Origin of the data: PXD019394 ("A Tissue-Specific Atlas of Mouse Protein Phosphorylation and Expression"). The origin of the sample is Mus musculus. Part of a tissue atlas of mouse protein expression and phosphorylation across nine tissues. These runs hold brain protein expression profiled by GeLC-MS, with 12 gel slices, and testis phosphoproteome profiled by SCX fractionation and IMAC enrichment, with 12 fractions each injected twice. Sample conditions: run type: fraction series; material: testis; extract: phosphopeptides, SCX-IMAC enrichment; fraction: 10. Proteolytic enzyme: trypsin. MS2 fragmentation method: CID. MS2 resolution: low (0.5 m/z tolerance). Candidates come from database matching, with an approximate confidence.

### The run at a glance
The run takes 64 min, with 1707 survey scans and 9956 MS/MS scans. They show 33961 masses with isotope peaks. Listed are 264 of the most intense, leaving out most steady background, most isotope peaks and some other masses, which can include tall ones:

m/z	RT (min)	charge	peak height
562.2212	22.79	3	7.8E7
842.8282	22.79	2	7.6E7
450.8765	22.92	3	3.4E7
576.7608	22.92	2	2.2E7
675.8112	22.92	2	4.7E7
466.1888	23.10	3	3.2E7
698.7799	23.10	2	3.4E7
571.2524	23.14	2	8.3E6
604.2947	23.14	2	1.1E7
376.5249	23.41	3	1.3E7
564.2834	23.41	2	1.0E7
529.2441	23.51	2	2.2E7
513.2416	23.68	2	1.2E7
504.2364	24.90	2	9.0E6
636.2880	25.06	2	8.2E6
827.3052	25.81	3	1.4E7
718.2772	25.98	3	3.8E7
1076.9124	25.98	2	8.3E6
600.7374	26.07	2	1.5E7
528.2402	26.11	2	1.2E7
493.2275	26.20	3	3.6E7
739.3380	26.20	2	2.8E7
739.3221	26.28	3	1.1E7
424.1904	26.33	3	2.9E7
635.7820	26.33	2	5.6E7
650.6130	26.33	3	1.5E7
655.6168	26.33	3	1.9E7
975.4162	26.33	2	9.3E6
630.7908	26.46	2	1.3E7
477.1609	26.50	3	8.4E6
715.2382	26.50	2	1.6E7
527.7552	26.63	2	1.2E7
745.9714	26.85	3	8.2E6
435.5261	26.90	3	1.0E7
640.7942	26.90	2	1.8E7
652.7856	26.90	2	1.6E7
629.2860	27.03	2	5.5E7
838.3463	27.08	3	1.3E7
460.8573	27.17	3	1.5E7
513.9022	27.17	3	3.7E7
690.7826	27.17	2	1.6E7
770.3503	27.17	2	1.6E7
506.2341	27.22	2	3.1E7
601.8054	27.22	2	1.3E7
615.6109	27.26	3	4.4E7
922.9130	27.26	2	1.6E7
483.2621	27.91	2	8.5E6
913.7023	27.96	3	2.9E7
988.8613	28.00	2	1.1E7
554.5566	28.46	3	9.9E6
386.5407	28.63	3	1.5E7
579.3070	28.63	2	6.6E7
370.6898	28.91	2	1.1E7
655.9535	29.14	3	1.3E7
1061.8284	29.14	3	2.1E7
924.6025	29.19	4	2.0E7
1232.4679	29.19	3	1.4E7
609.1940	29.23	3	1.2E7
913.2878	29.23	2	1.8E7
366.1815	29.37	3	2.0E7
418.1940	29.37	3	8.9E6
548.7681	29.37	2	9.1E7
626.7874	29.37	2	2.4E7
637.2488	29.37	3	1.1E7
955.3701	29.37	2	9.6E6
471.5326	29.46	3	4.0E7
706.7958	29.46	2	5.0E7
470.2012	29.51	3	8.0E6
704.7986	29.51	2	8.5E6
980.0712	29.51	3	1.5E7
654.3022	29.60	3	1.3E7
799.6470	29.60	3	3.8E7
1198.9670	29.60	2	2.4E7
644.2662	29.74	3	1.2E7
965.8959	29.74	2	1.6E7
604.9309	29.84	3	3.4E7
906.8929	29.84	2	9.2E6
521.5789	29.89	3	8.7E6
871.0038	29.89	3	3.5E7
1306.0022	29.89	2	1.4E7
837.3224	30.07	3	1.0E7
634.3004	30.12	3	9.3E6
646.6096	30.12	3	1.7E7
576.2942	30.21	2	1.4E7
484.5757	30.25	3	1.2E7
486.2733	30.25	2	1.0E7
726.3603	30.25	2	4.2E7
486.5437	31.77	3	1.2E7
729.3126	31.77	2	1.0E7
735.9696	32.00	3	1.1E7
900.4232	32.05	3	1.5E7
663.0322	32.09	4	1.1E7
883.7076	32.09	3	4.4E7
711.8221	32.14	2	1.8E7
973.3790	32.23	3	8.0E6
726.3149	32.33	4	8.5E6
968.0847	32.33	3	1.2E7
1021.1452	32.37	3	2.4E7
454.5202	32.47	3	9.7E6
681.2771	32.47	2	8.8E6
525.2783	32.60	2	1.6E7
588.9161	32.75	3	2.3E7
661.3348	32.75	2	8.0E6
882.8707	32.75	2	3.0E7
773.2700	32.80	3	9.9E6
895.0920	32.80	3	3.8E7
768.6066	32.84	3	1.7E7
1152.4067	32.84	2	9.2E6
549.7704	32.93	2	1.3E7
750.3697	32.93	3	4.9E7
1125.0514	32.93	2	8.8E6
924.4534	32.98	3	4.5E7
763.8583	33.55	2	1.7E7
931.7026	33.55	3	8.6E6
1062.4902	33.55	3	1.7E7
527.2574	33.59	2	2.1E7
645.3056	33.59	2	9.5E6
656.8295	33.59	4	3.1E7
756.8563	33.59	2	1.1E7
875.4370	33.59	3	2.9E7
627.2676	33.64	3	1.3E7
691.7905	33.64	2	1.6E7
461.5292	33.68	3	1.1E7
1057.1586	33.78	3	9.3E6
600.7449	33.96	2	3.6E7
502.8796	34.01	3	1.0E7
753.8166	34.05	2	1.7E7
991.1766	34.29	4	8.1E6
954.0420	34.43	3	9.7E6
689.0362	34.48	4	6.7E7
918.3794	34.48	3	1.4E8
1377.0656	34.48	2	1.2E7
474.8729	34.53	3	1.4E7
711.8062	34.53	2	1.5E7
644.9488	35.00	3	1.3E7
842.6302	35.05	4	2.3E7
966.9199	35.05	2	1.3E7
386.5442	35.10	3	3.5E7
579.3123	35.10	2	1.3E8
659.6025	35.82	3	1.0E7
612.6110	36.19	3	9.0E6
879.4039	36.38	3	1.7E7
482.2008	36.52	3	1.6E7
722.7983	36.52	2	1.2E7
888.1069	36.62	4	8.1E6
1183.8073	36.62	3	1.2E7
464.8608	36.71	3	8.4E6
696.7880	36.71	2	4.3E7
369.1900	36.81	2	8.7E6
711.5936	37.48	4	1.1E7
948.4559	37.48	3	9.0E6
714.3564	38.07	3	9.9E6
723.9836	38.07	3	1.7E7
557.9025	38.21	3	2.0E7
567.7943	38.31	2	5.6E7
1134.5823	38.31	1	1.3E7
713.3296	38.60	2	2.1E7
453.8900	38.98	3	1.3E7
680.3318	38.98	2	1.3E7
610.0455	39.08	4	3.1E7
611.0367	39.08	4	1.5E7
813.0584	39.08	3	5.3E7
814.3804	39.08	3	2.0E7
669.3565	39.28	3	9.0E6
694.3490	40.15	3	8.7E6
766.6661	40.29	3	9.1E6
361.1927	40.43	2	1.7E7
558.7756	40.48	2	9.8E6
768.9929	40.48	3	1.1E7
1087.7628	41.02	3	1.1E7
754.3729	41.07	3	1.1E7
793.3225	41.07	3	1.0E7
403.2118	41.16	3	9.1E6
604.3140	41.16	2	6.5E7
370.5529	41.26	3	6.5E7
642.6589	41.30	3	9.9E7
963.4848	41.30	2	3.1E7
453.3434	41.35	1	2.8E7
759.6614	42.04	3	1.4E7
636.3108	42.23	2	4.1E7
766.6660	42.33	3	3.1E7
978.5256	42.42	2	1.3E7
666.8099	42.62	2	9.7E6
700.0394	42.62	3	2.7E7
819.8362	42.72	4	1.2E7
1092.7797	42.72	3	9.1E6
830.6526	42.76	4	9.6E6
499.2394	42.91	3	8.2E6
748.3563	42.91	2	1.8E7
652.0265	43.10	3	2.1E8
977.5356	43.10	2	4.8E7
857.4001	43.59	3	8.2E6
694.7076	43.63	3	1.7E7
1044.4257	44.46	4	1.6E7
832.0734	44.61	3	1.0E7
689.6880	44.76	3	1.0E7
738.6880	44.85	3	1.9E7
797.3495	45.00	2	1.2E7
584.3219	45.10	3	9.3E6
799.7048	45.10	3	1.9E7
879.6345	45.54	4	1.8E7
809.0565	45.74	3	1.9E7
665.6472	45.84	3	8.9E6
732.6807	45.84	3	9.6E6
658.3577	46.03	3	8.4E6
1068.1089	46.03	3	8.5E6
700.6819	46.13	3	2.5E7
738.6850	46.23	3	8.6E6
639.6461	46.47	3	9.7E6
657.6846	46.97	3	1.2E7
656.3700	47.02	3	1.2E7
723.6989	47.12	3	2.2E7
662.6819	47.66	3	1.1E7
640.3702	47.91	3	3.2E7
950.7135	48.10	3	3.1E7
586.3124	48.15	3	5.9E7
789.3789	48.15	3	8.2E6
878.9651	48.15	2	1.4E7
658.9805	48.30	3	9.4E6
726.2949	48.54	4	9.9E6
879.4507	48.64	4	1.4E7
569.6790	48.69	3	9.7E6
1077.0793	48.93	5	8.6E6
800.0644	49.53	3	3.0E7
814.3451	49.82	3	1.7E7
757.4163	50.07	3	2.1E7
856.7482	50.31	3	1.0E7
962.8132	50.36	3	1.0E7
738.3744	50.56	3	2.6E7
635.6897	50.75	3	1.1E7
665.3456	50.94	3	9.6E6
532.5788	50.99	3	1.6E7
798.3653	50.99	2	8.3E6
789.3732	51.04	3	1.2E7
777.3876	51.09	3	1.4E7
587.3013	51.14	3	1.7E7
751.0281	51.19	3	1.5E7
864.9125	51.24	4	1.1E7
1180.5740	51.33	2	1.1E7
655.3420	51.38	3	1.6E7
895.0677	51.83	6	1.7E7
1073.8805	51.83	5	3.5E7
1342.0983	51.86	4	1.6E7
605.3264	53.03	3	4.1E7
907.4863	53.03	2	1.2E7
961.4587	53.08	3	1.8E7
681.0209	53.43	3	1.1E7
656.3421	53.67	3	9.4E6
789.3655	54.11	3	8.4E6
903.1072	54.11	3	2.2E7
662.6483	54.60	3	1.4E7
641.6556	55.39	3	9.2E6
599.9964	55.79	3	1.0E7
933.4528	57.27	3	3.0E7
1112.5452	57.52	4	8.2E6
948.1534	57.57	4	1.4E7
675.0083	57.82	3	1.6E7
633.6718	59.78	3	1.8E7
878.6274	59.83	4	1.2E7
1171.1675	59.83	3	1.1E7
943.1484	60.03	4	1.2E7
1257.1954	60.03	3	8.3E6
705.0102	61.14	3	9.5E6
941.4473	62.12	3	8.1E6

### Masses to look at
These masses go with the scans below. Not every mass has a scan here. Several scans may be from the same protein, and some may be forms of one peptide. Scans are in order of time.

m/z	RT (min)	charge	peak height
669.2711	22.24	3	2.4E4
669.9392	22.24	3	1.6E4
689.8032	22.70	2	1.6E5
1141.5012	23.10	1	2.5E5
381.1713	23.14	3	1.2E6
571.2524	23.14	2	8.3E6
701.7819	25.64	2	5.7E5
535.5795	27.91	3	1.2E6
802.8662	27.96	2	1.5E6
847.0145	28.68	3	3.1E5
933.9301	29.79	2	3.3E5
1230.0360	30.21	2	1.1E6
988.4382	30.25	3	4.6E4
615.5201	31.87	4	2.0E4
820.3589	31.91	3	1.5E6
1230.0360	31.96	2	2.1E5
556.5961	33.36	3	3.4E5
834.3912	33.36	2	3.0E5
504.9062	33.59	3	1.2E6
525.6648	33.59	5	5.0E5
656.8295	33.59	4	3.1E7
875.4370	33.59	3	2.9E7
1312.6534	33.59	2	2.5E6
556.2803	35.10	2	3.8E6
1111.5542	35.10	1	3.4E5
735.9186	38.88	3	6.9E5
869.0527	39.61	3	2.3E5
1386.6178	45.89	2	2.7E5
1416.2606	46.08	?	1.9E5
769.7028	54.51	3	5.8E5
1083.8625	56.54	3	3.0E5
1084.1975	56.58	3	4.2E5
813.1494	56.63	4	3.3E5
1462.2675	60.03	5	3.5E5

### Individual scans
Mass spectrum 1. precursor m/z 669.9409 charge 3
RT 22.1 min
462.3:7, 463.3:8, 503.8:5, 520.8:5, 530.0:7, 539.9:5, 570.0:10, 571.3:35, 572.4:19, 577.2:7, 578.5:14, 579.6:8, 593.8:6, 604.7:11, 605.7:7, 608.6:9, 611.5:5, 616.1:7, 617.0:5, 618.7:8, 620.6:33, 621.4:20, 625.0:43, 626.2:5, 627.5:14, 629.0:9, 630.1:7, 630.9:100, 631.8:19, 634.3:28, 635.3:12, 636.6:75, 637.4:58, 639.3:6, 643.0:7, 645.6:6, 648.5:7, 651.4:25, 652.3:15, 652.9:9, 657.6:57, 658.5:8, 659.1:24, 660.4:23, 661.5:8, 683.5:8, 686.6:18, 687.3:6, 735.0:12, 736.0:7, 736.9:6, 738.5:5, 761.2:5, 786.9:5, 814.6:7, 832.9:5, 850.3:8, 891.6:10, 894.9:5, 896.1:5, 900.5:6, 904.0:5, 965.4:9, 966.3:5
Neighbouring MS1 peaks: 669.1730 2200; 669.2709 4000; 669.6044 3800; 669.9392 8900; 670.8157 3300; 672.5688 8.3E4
Peak assignments:
462.3  y4
577.2  y5 +D
634.3  y6 +G
735.0  y7 +T
850.3  y8 +D
965.4  y9 +D
659.1  b6
578.5  b11++
686.6  b13++ +DT
636.6  prec-H3PO4+++
635.3  y6 iso1
736.0  y7 iso1
966.3  y9 iso1
Peptide candidates:
1. AKTTQEGS[+79.9663]SADDTGDTEGR picked at isotope +2 - 0.45
2. AKTTQEGSS[+79.9663]ADDTGDTEGR picked at isotope +2 - 0.30

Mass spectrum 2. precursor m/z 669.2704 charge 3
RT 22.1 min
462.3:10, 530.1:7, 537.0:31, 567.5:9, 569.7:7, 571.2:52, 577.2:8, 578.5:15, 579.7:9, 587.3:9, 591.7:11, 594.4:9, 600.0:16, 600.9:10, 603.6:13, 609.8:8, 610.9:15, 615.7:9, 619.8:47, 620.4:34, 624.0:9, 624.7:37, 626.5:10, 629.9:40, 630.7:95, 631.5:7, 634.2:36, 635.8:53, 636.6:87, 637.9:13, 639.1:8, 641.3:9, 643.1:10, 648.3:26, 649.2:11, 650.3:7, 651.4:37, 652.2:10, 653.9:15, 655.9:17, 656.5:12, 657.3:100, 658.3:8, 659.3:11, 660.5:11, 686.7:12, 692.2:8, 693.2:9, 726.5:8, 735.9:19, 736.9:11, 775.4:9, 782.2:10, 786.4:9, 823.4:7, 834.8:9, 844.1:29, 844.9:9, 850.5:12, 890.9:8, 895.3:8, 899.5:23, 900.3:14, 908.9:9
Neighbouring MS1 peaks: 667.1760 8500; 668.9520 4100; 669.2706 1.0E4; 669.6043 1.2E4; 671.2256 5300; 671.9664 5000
Peak assignments:
462.3  y4
577.2  y5 +D
634.2  y6 +G
850.5  y8 +DT
659.3  b6
686.7  b13++
823.4  b16++ +GDT
641.3  b6-H2O
569.7  b11-H2O++
587.3  b12-H3PO4++
636.6  prec-H3PO4+++
Peptide candidates:
1. AKTTQEGSS[+79.9663]ADDTGDTEGR - 0.40
2. AKTTQEGS[+79.9663]SADDTGDTEGR - 0.30
3. AKTT[+79.9663]QEGSSADDTGDTEGR - 0.10
4. AKT[+79.9663]TQEGSSADDTGDTEGR - 0.10

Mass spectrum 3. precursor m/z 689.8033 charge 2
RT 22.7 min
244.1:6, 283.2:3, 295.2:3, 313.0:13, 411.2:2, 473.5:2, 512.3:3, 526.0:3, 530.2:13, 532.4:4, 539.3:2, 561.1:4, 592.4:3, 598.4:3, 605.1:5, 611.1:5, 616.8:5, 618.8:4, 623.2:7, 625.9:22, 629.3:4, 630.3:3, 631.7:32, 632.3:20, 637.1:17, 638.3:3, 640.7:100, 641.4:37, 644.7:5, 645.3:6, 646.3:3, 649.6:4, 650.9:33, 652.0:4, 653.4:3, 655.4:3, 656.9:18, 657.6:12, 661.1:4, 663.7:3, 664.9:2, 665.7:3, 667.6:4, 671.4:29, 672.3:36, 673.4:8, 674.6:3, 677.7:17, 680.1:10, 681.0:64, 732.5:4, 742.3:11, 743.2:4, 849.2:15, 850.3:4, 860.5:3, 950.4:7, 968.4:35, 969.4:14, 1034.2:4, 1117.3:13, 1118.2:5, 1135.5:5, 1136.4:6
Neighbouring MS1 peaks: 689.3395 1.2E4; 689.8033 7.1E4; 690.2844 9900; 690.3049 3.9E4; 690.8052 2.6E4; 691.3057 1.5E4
Peak assignments:
244.1  y2 +PK
530.2  y6
645.3  y7 +D
742.3  y8 +P
968.4  y10 +PE
637.1  b5
849.2  b7 +PD
1034.2  b10 +GGA
1135.5  b11 +T
950.4  y10-H2O
313.0  b3-H3PO4
539.3  b5-H3PO4
1117.3  b11-H2O
640.7  prec-H3PO4++
681.0  prec-H2O++
638.3  b5 iso1
743.2  y8 iso1
850.3  b7 iso1
969.4  y10 iso1
1118.2  b11-H2O iso1
Peptide candidates:
1. RS[+79.9663]SPEPDGGATPK - 0.85
2. RSS[+79.9663]PEPDGGATPK - 0.10

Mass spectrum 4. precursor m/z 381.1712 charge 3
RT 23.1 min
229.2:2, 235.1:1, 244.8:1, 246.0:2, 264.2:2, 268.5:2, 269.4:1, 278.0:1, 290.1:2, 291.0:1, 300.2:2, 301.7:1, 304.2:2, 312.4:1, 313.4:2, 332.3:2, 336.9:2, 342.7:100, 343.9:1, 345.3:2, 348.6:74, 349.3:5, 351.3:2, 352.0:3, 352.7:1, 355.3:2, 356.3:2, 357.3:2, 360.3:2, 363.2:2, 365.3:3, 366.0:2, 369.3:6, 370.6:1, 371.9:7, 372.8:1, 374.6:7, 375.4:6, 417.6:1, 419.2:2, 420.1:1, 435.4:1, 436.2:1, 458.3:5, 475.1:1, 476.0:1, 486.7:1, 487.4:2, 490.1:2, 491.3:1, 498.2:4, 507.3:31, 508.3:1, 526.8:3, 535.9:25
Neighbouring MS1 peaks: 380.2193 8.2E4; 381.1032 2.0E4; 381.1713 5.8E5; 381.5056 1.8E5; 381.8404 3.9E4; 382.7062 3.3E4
Peak assignments:
507.3  y8++
535.9  y9++ +G
458.3  y8-H3PO4++
348.6  prec-H3PO4+++
Peptide candidates:
1. AGSRLS[+79.9663]AEDR - 0.90
2. AGS[+79.9663]RLSAEDR - 0.10

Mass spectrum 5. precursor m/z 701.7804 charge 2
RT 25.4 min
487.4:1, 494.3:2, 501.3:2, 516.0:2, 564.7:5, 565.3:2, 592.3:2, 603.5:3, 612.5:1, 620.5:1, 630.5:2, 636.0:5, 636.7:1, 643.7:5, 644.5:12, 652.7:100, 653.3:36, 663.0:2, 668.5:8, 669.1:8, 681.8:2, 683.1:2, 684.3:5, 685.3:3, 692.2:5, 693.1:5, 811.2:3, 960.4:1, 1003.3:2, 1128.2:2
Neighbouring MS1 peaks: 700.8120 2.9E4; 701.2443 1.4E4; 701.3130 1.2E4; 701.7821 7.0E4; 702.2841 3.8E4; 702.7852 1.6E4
Peak assignments: none
Peptide candidates: no reliable match

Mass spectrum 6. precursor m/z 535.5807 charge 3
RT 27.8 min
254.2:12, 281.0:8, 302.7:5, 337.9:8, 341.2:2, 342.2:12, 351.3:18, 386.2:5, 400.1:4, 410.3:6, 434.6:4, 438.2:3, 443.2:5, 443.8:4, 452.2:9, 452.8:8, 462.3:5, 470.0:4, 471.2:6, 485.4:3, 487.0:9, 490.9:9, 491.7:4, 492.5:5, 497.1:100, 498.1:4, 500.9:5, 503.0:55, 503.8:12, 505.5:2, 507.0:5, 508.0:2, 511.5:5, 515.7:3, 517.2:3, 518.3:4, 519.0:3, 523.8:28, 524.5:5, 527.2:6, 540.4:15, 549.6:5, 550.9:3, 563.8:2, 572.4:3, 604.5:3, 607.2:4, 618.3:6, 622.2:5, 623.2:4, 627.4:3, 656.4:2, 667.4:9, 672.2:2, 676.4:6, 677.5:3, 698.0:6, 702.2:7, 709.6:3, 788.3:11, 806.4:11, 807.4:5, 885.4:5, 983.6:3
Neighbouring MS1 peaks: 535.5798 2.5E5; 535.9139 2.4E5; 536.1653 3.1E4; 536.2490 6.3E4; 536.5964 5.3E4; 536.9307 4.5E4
Peak assignments:
462.3  y4
622.2  y5 +C[+57.0215]
806.4  y7 +PS
452.2  y8++ +P
500.9  y9++ +P
254.2  b2 +RP
341.2  b3 +S
702.2  b6 +S[+79.9663]PP
572.4  b10++
788.3  y7-H2O
540.4  y10-H2O++
410.3  b4-H3PO4
351.3  b7-H3PO4++
503.0  prec-H3PO4+++
807.4  y7 iso1
Peptide candidates:
1. RPSS[+79.9663]PPPPSC[+57.0215]SSLR - 0.90
2. RPS[+79.9663]SPPPPSC[+57.0215]SSLR - 0.05

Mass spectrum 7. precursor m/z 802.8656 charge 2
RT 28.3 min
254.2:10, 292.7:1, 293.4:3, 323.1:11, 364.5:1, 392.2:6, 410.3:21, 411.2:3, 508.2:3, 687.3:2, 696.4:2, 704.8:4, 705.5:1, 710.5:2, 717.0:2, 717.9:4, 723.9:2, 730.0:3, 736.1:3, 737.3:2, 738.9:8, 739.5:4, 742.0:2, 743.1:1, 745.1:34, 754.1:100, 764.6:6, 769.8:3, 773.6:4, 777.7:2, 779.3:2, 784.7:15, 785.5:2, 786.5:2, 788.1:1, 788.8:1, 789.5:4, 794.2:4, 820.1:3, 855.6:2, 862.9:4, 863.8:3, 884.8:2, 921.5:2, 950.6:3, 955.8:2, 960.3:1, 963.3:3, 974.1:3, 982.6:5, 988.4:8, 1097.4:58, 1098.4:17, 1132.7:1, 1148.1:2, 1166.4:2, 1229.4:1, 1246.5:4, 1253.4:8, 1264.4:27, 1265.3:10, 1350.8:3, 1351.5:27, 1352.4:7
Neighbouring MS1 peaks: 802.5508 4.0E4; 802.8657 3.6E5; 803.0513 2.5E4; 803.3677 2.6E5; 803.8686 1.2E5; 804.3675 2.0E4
Peak assignments:
1097.4  y10
1264.4  y11 +S[+79.9663]
1351.5  y12 +S
254.2  b2 +RP
508.2  b4 +SS[+79.9663]
1166.4  y11-H3PO4
1246.5  y11-H2O
1253.4  y12-H3PO4
323.1  b3-H2O
410.3  b4-H3PO4
754.1  prec-H3PO4++
411.2  b4-H3PO4 iso1
1098.4  y10 iso1
1265.3  y11 iso1
1352.4  y12 iso1
Peptide candidates:
1. RPSS[+79.9663]PPPPSC[+57.0215]SSLR - 0.70
2. RPSSPPPPSC[+57.0215]S[+79.9663]SLR - 0.05
3. RPSSPPPPS[+79.9663]C[+57.0215]SSLR - 0.05
4. RPS[+79.9663]SPPPPSC[+57.0215]SSLR - 0.05

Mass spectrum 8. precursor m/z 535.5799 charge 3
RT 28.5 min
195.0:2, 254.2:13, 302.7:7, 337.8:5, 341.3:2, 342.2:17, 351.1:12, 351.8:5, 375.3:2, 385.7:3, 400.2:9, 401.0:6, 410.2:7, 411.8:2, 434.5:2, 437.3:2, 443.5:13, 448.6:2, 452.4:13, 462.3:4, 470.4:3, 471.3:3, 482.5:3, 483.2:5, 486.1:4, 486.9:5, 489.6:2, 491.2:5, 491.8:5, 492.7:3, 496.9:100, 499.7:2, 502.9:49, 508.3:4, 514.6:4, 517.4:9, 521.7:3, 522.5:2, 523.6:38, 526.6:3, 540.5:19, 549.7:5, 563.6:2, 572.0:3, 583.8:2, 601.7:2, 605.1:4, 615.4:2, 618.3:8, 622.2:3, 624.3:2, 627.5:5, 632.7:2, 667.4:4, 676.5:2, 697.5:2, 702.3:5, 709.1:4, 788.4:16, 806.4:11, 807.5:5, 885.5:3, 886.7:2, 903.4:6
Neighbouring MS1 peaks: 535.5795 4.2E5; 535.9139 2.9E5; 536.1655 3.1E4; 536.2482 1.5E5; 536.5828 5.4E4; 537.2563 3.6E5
The same precursor as scan 6. Shared peaks include scan 6's b2, b6, y4, y5, y7 and y8++.
Peak assignments:
375.3  y3 +SLR
462.3  y4 +S
622.2  y5 +C[+57.0215]
806.4  y7 +PS
903.4  y8 +P
452.4  y8++
254.2  b2 +RP
508.3  b4 +SS[+79.9663]
702.3  b6 +PP
788.4  y7-H2O
540.5  y10-H2O++
627.5  y12-H3PO4++
410.2  b4-H3PO4
491.2  b4-NH3
351.1  b7-H3PO4++
523.6  b10-H3PO4++
400.2  b7++ or b8-H3PO4++
443.5  b9-H3PO4++ or y8-H2O++
502.9  prec-H3PO4+++
807.5  y7 iso1
Peptide candidates:
1. RPSS[+79.9663]PPPPSC[+57.0215]SSLR - 0.98

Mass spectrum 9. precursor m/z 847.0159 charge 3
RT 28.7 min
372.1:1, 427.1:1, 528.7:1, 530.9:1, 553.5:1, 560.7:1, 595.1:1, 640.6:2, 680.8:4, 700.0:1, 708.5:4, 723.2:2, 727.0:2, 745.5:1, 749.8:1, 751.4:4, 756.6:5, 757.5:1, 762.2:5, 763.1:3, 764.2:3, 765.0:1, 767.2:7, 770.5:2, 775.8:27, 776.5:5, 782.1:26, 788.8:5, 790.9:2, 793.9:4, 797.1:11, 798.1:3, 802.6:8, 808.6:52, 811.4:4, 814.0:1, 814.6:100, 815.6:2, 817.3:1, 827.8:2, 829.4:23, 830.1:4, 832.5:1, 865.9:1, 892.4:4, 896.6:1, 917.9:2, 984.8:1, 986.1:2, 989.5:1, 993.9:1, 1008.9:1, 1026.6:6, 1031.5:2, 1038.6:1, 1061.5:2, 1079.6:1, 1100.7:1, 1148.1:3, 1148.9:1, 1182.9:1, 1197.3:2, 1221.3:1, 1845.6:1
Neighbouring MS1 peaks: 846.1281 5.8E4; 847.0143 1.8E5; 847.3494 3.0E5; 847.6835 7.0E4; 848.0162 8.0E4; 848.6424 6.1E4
Peak assignments:
751.4  y6
708.5  y12++
775.8  b14++
811.4  b15++ +A
892.4  y16-H2O++
1026.6  b10-H3PO4
727.0  b14-H3PO4++
802.6  b15-H2O++
1148.1  b21-H3PO4++
814.6  prec-H3PO4+++
Peptide candidates:
1. SS[+79.9663]PKEEVASEPEEAAS[+79.9663]PTT[+79.9663]PKK - 0.40
2. SSPKEEVAS[+79.9663]EPEEAAS[+79.9663]PTT[+79.9663]PKK - 0.20
3. S[+79.9663]SPKEEVASEPEEAAS[+79.9663]PTT[+79.9663]PKK - 0.15
4. SS[+79.9663]PKEEVASEPEEAAS[+79.9663]PT[+79.9663]TPKK - 0.05

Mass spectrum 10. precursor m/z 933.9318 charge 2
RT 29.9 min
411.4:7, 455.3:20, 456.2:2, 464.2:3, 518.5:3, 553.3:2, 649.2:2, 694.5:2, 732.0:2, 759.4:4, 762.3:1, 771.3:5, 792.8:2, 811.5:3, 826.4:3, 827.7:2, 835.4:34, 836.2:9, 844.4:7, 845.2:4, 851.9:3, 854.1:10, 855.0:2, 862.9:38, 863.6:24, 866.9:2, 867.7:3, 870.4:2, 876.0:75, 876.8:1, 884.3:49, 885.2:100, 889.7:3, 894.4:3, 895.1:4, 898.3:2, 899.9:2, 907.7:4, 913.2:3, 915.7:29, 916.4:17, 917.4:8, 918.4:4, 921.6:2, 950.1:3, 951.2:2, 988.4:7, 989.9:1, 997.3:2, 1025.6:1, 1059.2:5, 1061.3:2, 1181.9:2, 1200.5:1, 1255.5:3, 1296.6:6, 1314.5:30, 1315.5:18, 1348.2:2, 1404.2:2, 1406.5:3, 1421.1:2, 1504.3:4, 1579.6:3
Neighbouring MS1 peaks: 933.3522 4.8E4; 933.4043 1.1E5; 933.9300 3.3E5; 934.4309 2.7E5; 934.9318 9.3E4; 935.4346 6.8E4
Peak assignments:
464.2  y4
988.4  y10
1059.2  y11 +A
1314.5  y14 +PTG
553.3  b4
950.1  b9
1296.6  y14-H2O
1579.6  y16-NH3
455.3  b4-H3PO4
1255.5  b13-NH3
1406.5  b15-H3PO4
885.2  prec-H3PO4++
456.2  b4-H3PO4 iso1
951.2  b9 iso1
1315.5  y14 iso1
Peptide candidates:
1. RNTT[+79.9663]PTGAAPPAGMTSTR - 0.75
2. RNT[+79.9663]TPTGAAPPAGMTSTR - 0.10

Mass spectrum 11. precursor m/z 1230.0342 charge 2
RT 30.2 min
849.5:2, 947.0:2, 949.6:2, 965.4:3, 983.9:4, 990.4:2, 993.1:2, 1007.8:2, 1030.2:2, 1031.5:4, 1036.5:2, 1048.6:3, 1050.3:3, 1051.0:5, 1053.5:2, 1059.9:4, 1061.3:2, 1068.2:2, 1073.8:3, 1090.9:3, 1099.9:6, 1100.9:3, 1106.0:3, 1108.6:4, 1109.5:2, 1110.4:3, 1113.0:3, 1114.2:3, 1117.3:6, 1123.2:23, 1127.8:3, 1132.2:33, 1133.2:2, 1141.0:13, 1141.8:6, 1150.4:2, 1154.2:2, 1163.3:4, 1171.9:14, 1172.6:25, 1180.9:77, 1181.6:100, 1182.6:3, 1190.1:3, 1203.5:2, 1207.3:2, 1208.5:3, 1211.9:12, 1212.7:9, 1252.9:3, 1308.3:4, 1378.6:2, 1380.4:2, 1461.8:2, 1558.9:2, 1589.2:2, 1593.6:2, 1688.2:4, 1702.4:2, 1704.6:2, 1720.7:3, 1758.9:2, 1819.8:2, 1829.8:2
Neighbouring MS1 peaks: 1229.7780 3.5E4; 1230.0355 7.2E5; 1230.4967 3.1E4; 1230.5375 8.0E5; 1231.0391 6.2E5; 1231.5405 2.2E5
Peak assignments:
1110.4  y10
1593.6  y15
965.4  b8
1036.5  b9 +A
849.5  b7-NH3
1180.9  prec-H3PO4++
Peptide candidates:
1. KSS[+79.9663]PKEEVASEPEEAAS[+79.9663]PTTPK - 0.45
2. KSS[+79.9663]PKEEVASEPEEAASPTT[+79.9663]PK - 0.20
3. KSS[+79.9663]PKEEVAS[+79.9663]EPEEAASPTTPK - 0.10
4. KS[+79.9663]SPKEEVASEPEEAAS[+79.9663]PTTPK - 0.10

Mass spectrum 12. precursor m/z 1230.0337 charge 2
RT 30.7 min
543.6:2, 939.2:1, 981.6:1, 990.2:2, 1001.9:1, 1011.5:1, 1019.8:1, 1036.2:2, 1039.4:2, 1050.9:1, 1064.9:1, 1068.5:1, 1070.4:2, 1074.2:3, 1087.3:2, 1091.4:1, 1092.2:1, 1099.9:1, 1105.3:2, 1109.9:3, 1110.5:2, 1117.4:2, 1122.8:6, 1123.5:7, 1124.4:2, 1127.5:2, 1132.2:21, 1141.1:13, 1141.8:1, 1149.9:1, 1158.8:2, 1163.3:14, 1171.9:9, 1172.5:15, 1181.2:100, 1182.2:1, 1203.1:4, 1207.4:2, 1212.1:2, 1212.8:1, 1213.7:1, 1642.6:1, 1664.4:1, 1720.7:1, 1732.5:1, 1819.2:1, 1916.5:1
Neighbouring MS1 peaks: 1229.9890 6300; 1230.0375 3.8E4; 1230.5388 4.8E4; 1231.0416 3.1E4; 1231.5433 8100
Peak assignments:
543.6  y5
1039.4  y19++
1122.8  y20++ +S[+79.9663]
1036.2  b9
1123.5  b10 +S
1181.2  prec-H3PO4++
1124.4  b10 iso1
Peptide candidates:
1. KSS[+79.9663]PKEEVASEPEEAAS[+79.9663]PTTPK - 0.65
2. KS[+79.9663]SPKEEVASEPEEAAS[+79.9663]PTTPK - 0.10
3. KSSPKEEVAS[+79.9663]EPEEAAS[+79.9663]PTTPK - 0.05

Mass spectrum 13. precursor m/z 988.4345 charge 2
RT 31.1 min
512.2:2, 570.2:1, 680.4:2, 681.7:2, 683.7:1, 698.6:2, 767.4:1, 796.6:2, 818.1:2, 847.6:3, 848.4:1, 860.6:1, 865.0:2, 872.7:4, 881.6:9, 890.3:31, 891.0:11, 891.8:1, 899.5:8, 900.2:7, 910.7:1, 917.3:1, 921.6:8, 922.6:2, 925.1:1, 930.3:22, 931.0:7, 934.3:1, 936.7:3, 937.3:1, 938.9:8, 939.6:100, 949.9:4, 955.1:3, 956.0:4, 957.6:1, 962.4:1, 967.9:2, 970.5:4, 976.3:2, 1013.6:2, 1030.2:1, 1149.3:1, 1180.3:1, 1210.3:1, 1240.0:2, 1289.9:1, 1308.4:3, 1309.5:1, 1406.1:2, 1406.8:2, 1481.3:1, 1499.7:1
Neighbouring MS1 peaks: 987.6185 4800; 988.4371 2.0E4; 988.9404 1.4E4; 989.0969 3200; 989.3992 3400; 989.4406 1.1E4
Peak assignments:
881.6  y15++
512.2  b5-H3PO4
1308.4  b12-H3PO4
818.1  b15-H3PO4++
939.6  prec-H3PO4++
1309.5  b12-H3PO4 iso1
Peptide candidates:
1. LTLS[+79.9663]DGES[+79.9663]GEEKPTKPK - 0.70
2. LT[+79.9663]LSDGES[+79.9663]GEEKPTKPK - 0.30

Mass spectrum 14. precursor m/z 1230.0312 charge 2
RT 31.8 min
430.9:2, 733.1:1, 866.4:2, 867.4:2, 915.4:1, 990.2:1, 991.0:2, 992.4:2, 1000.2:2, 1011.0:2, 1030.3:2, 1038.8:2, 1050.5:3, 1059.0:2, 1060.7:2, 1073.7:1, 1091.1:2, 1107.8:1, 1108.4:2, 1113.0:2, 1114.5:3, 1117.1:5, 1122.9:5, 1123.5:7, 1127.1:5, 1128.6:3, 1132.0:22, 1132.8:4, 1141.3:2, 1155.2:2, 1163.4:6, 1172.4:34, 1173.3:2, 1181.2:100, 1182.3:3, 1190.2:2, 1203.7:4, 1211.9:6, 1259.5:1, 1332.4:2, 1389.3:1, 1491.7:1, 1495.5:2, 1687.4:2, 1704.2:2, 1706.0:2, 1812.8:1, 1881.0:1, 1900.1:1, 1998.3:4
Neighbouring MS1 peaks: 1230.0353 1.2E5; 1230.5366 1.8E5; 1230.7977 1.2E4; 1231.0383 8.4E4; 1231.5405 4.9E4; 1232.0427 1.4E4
Peak assignments:
1122.9  y20++
1332.4  b11
1495.5  y15-H3PO4
1117.1  y21-H3PO4++
867.4  b8-H3PO4
1181.2  prec-H3PO4++
Peptide candidates:
1. KSS[+79.9663]PKEEVAS[+79.9663]EPEEAASPTTPK - 0.90

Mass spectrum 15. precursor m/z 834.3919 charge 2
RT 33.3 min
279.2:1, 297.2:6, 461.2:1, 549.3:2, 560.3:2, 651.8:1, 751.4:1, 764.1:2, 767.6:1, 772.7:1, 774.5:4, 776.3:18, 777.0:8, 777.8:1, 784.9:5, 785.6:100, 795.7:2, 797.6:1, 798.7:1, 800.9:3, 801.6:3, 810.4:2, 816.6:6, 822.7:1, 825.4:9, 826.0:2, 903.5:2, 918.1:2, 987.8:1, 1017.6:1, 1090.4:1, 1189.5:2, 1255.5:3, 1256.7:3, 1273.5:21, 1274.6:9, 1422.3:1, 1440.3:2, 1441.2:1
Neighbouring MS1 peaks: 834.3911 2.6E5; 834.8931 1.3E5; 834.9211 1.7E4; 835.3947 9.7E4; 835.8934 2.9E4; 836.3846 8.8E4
Peak assignments:
461.2  y4
774.5  y7 +LTV
1273.5  y12
1255.5  y12-H2O
297.2  b3-H3PO4
1189.5  b11-H2O
785.6  prec-H3PO4++
825.4  prec-H2O++
1274.6  y12 iso1
Peptide candidates:
1. RAS[+79.9663]PGSEELTVTNAR - 0.98

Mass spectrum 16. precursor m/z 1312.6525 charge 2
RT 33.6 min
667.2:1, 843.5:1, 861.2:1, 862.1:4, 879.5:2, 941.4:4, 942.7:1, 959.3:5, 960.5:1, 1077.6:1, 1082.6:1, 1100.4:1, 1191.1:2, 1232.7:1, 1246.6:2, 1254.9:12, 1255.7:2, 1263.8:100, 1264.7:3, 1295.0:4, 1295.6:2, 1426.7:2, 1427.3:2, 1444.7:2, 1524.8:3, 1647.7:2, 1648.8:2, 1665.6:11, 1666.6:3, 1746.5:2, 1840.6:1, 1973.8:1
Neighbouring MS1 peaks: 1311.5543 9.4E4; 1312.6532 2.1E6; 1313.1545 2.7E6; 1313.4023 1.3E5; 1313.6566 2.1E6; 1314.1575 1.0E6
Peak assignments:
862.1  y7
959.3  y8 +P
1427.3  y12
1524.8  y13 +P
1100.4  b12
1665.6  b17
667.2  y6-H3PO4
861.2  y8-H3PO4
941.4  y8-H2O
1426.7  y13-H3PO4
1647.7  b17-H2O
1263.8  prec-H3PO4++
960.5  y8 iso1
1666.6  b17 iso1
Peptide candidates:
1. AAVGVTGNDITTPPNKEPPPS[+79.9663]PEKK - 0.90

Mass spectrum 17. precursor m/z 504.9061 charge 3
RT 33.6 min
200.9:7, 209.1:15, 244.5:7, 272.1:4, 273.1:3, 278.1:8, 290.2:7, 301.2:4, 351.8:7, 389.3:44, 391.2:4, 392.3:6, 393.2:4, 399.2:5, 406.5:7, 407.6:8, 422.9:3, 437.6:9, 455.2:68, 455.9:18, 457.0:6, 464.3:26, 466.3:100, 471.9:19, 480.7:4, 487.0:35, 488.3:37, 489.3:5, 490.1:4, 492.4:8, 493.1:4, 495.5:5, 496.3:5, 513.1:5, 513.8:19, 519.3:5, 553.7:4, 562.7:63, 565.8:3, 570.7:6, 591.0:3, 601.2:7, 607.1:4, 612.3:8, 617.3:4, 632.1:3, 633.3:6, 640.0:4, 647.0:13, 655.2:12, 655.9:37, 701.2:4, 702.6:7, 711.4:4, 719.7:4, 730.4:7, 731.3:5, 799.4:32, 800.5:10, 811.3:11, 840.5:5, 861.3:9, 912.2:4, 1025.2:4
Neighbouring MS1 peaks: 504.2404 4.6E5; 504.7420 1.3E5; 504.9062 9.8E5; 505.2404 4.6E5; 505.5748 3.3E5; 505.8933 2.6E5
Peak assignments:
290.2  y2 +DR
389.3  y3 +V
488.3  y4 +V
351.8  y6++ +TL
811.3  b6
912.2  b7 +T
562.7  b9++ +LV
612.3  b10++ +V
272.1  y2-H2O
565.8  y10-H3PO4++
464.3  b8-H3PO4++
489.3  y4 iso1
Peptide candidates:
1. RQES[+79.9663]TETLVVDR - 0.75
2. RQEST[+79.9663]ETLVVDR - 0.25

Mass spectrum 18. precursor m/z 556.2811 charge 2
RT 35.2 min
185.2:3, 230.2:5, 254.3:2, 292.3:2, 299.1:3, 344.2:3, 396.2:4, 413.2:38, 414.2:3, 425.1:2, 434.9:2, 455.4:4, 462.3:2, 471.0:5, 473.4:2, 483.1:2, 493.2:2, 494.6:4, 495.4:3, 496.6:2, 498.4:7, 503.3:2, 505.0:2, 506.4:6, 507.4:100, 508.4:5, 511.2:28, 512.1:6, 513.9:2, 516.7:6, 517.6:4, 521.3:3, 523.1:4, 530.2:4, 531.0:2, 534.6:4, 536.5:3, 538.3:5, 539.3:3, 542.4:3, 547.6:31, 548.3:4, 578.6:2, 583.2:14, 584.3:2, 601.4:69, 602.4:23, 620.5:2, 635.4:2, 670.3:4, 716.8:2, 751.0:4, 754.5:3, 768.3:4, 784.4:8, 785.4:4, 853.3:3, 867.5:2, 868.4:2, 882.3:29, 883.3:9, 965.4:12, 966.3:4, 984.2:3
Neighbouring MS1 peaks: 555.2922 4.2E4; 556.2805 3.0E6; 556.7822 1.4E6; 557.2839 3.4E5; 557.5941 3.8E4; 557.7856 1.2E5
Peak assignments:
601.4  y5
768.3  y6 +S[+79.9663]
882.3  y7 +N
230.2  b2 +TK
344.2  b3 +N
511.2  b4 +S[+79.9663]
965.4  b8
670.3  y6-H3PO4
784.4  y7-H3PO4
413.2  b4-H3PO4
754.5  b7-H3PO4
867.5  b8-H3PO4
507.4  prec-H3PO4++
547.6  prec-H2O++
414.2  b4-H3PO4 iso1
512.1  b4 iso1
602.4  y5 iso1
785.4  y7-H3PO4 iso1
883.3  y7 iso1
966.3  b8 iso1
Peptide candidates:
1. TKNS[+79.9663]PPFLK - 0.98

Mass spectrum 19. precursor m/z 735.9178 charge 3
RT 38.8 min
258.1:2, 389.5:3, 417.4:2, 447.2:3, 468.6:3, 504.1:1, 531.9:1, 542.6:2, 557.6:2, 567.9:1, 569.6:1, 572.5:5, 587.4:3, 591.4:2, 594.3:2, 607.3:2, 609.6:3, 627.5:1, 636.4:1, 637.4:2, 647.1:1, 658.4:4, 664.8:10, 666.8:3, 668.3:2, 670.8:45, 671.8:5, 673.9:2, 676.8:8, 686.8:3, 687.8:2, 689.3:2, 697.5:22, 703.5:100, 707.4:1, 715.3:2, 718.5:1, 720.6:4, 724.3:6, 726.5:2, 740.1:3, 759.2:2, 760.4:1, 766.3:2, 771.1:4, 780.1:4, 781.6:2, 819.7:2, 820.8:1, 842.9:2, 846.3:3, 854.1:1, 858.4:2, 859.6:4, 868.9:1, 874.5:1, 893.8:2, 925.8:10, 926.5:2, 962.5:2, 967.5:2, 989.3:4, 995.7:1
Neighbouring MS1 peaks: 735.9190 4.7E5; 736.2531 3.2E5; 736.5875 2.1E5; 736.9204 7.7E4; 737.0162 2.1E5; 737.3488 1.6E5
Peak assignments: none
Peptide candidates: not identified

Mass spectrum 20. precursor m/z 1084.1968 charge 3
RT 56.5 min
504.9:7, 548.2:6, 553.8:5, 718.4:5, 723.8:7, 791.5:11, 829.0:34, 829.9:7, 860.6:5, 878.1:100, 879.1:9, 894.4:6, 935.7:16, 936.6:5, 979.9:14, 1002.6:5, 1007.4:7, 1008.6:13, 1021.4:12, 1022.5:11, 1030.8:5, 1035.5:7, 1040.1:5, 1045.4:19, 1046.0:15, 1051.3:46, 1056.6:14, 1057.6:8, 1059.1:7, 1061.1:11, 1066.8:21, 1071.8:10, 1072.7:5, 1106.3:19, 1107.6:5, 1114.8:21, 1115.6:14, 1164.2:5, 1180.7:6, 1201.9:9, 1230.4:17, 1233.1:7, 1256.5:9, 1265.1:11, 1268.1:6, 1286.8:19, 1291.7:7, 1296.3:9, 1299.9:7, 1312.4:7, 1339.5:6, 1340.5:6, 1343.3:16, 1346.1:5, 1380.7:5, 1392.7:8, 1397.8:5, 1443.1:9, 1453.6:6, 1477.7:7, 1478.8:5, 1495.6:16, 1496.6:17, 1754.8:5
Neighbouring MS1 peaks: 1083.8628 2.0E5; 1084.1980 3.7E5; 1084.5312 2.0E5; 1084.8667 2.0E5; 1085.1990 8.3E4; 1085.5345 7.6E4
Peak assignments:
894.4  y7
1106.3  y9 +PD
553.8  y9++
1754.8  y15
878.1  y15++
935.7  y16++ +D
1066.8  y18++ +FD
1114.8  y19++ +P
1230.4  y21++ +DD
1286.8  y22++ +L
1343.3  y23++ +I
1392.7  y24++ +V
1443.1  y25++ +T
791.5  b7
1021.4  b9 +DD
1380.7  b12 +PFD
1495.6  b13 +D
1256.5  b22++
548.2  b5-NH3
1477.7  b13-H2O
1339.5  b24-H3PO4++
829.0  y15-H3PO4++ or y14++
1008.6  y9-H3PO4 or y26+++
1051.3  prec-H3PO4+++
1478.8  b13-H2O iso1
1496.6  b13 iso1
Peptide candidates:
1. INHTVILDDPFDDPPDLLIPDRS[+79.9663]PEPTK picked at isotope +1 - 0.95

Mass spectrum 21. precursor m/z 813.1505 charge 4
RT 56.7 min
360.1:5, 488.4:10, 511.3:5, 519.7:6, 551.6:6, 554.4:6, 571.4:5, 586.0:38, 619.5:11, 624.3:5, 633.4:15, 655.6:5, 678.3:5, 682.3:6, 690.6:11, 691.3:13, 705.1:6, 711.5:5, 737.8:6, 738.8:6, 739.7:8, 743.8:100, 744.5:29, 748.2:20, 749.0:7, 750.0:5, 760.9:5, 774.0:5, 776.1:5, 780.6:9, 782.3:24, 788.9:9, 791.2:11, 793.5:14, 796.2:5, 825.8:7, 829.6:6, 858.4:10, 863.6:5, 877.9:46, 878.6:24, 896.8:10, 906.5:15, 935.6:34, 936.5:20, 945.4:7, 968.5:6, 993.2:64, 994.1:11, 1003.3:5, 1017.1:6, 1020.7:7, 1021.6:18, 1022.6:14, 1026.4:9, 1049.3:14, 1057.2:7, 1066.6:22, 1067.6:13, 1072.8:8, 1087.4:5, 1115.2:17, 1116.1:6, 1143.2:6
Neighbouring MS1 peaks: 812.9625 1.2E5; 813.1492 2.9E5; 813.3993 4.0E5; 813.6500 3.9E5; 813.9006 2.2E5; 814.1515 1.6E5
Peak assignments:
571.4  y5
877.9  y15++
586.0  y15+++
935.6  y16++ +D
993.2  y17++ +D
1066.6  y18++ +F
1115.2  y19++ +P
743.8  y19+++
782.3  y20+++ +D
858.4  y22+++ +LD
678.3  b6
906.5  b8 +LD
1021.6  b9 +D
511.3  b9++
633.4  b11++ +PF
748.2  b13++ +DD
1072.8  b19++
780.6  y14-H3PO4++
788.9  prec-H3PO4++++
1022.6  b9 iso1
Peptide candidates:
1. INHTVILDDPFDDPPDLLIPDRS[+79.9663]PEPTK - 0.95
2. INHTVILDDPFDDPPDLLIPDRSPEPT[+79.9663]K - 0.05

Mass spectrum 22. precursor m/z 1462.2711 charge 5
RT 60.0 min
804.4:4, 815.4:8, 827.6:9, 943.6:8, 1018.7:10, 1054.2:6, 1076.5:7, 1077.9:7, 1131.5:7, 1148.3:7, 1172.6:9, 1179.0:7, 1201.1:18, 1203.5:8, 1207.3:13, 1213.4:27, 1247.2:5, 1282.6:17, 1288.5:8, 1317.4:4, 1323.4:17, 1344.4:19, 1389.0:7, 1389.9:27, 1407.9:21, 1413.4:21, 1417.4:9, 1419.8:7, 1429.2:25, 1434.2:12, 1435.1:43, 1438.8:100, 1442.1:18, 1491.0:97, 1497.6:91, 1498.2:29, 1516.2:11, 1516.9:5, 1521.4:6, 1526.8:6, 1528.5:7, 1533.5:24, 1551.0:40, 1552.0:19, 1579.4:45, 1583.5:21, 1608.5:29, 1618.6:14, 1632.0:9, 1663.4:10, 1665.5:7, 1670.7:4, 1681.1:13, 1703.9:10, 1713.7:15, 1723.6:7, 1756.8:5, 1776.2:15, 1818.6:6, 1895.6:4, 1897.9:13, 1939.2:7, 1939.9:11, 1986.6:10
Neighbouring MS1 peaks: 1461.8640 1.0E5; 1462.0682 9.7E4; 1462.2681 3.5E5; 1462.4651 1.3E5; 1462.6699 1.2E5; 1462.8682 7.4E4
Peak assignments: none
Peptide candidates: none found

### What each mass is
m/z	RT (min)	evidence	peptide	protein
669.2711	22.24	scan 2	AKTTQEGSS[+79.9663]ADDTGDTEGR (site uncertain)	Atrx
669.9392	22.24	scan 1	AKTTQEGS[+79.9663]SADDTGDTEGR picked at isotope +2 (only a guess)	Atrx, if the peptide is right
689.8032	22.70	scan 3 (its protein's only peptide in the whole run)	RS[+79.9663]SPEPDGGATPK (site uncertain)	Sh2b2 (rests on one peptide)
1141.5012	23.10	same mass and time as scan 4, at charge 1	AGSRLS[+79.9663]AEDR (site uncertain)	Stx12
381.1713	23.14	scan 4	AGSRLS[+79.9663]AEDR (site uncertain)	Stx12
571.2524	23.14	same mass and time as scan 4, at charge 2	AGSRLS[+79.9663]AEDR (site uncertain)	Stx12
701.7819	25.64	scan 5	unassigned	-
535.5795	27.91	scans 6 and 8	RPSS[+79.9663]PPPPSC[+57.0215]SSLR	Znf318
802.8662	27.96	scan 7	RPSS[+79.9663]PPPPSC[+57.0215]SSLR (site uncertain)	Znf318
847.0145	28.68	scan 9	SS[+79.9663]PKEEVASEPEEAAS[+79.9663]PTT[+79.9663]PKK (site uncertain)	Nop56
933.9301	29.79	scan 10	RNTT[+79.9663]PTGAAPPAGMTSTR (site uncertain)	Map4
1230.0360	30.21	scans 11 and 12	KSS[+79.9663]PKEEVASEPEEAAS[+79.9663]PTTPK (uncertain)	Nop56, if the peptide is right
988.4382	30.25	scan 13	LTLS[+79.9663]DGES[+79.9663]GEEKPTKPK (site uncertain)	Atrx
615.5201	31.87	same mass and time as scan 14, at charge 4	KSS[+79.9663]PKEEVAS[+79.9663]EPEEAASPTTPK	Nop56
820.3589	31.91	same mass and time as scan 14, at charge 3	KSS[+79.9663]PKEEVAS[+79.9663]EPEEAASPTTPK	Nop56
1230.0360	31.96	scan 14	KSS[+79.9663]PKEEVAS[+79.9663]EPEEAASPTTPK	Nop56
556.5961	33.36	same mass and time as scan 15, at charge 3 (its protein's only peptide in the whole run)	RAS[+79.9663]PGSEELTVTNAR	Kifc1 (rests on one peptide)
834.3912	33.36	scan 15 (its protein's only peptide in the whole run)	RAS[+79.9663]PGSEELTVTNAR	Kifc1 (rests on one peptide)
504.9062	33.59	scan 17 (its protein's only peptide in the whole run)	RQES[+79.9663]TETLVVDR (site uncertain)	Traf3ip1 (rests on one peptide)
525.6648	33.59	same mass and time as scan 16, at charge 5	AAVGVTGNDITTPPNKEPPPS[+79.9663]PEKK	Map4
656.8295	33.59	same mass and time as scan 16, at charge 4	AAVGVTGNDITTPPNKEPPPS[+79.9663]PEKK	Map4
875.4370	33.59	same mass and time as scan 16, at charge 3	AAVGVTGNDITTPPNKEPPPS[+79.9663]PEKK	Map4
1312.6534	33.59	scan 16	AAVGVTGNDITTPPNKEPPPS[+79.9663]PEKK	Map4
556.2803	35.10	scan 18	TKNS[+79.9663]PPFLK	Znf318
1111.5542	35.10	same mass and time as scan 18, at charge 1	TKNS[+79.9663]PPFLK	Znf318
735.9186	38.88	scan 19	unassigned	-
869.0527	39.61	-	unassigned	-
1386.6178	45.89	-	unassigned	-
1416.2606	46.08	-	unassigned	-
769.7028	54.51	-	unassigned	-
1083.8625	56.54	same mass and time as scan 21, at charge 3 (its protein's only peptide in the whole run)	INHTVILDDPFDDPPDLLIPDRS[+79.9663]PEPTK (site uncertain)	Ppil4 (rests on one peptide)
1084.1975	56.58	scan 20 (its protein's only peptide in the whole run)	INHTVILDDPFDDPPDLLIPDRS[+79.9663]PEPTK picked at isotope +1	Ppil4 (rests on one peptide)
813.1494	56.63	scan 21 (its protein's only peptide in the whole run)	INHTVILDDPFDDPPDLLIPDRS[+79.9663]PEPTK (site uncertain)	Ppil4 (rests on one peptide)
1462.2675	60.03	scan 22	unassigned	-

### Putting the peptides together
- Scans 2 and 13: 2 peptides of Transcriptional regulator ATRX (Atrx, Q61687). These scans cover residues 847-865 and 1332-1348 of its 2476 residues. Scan 1 may belong here too.
- Scans 6, 7, 8 and 18: 2 peptides of Zinc finger protein 318 (Znf318, Q99PP2). These scans cover residues 38-51 and 729-737 of its 2237 residues.
- Scans 9, 11 and 14: 2 peptides of Nucleolar protein 56 (Nop56, Q9D6Z1). These scans cover residues 527-549 of its 580 residues. Scan 12 may belong here too.
- Scans 10 and 16: 2 peptides of Microtubule-associated protein 4 (Map4, P27546). These scans cover residues 647-671 and 844-861 of its 1125 residues.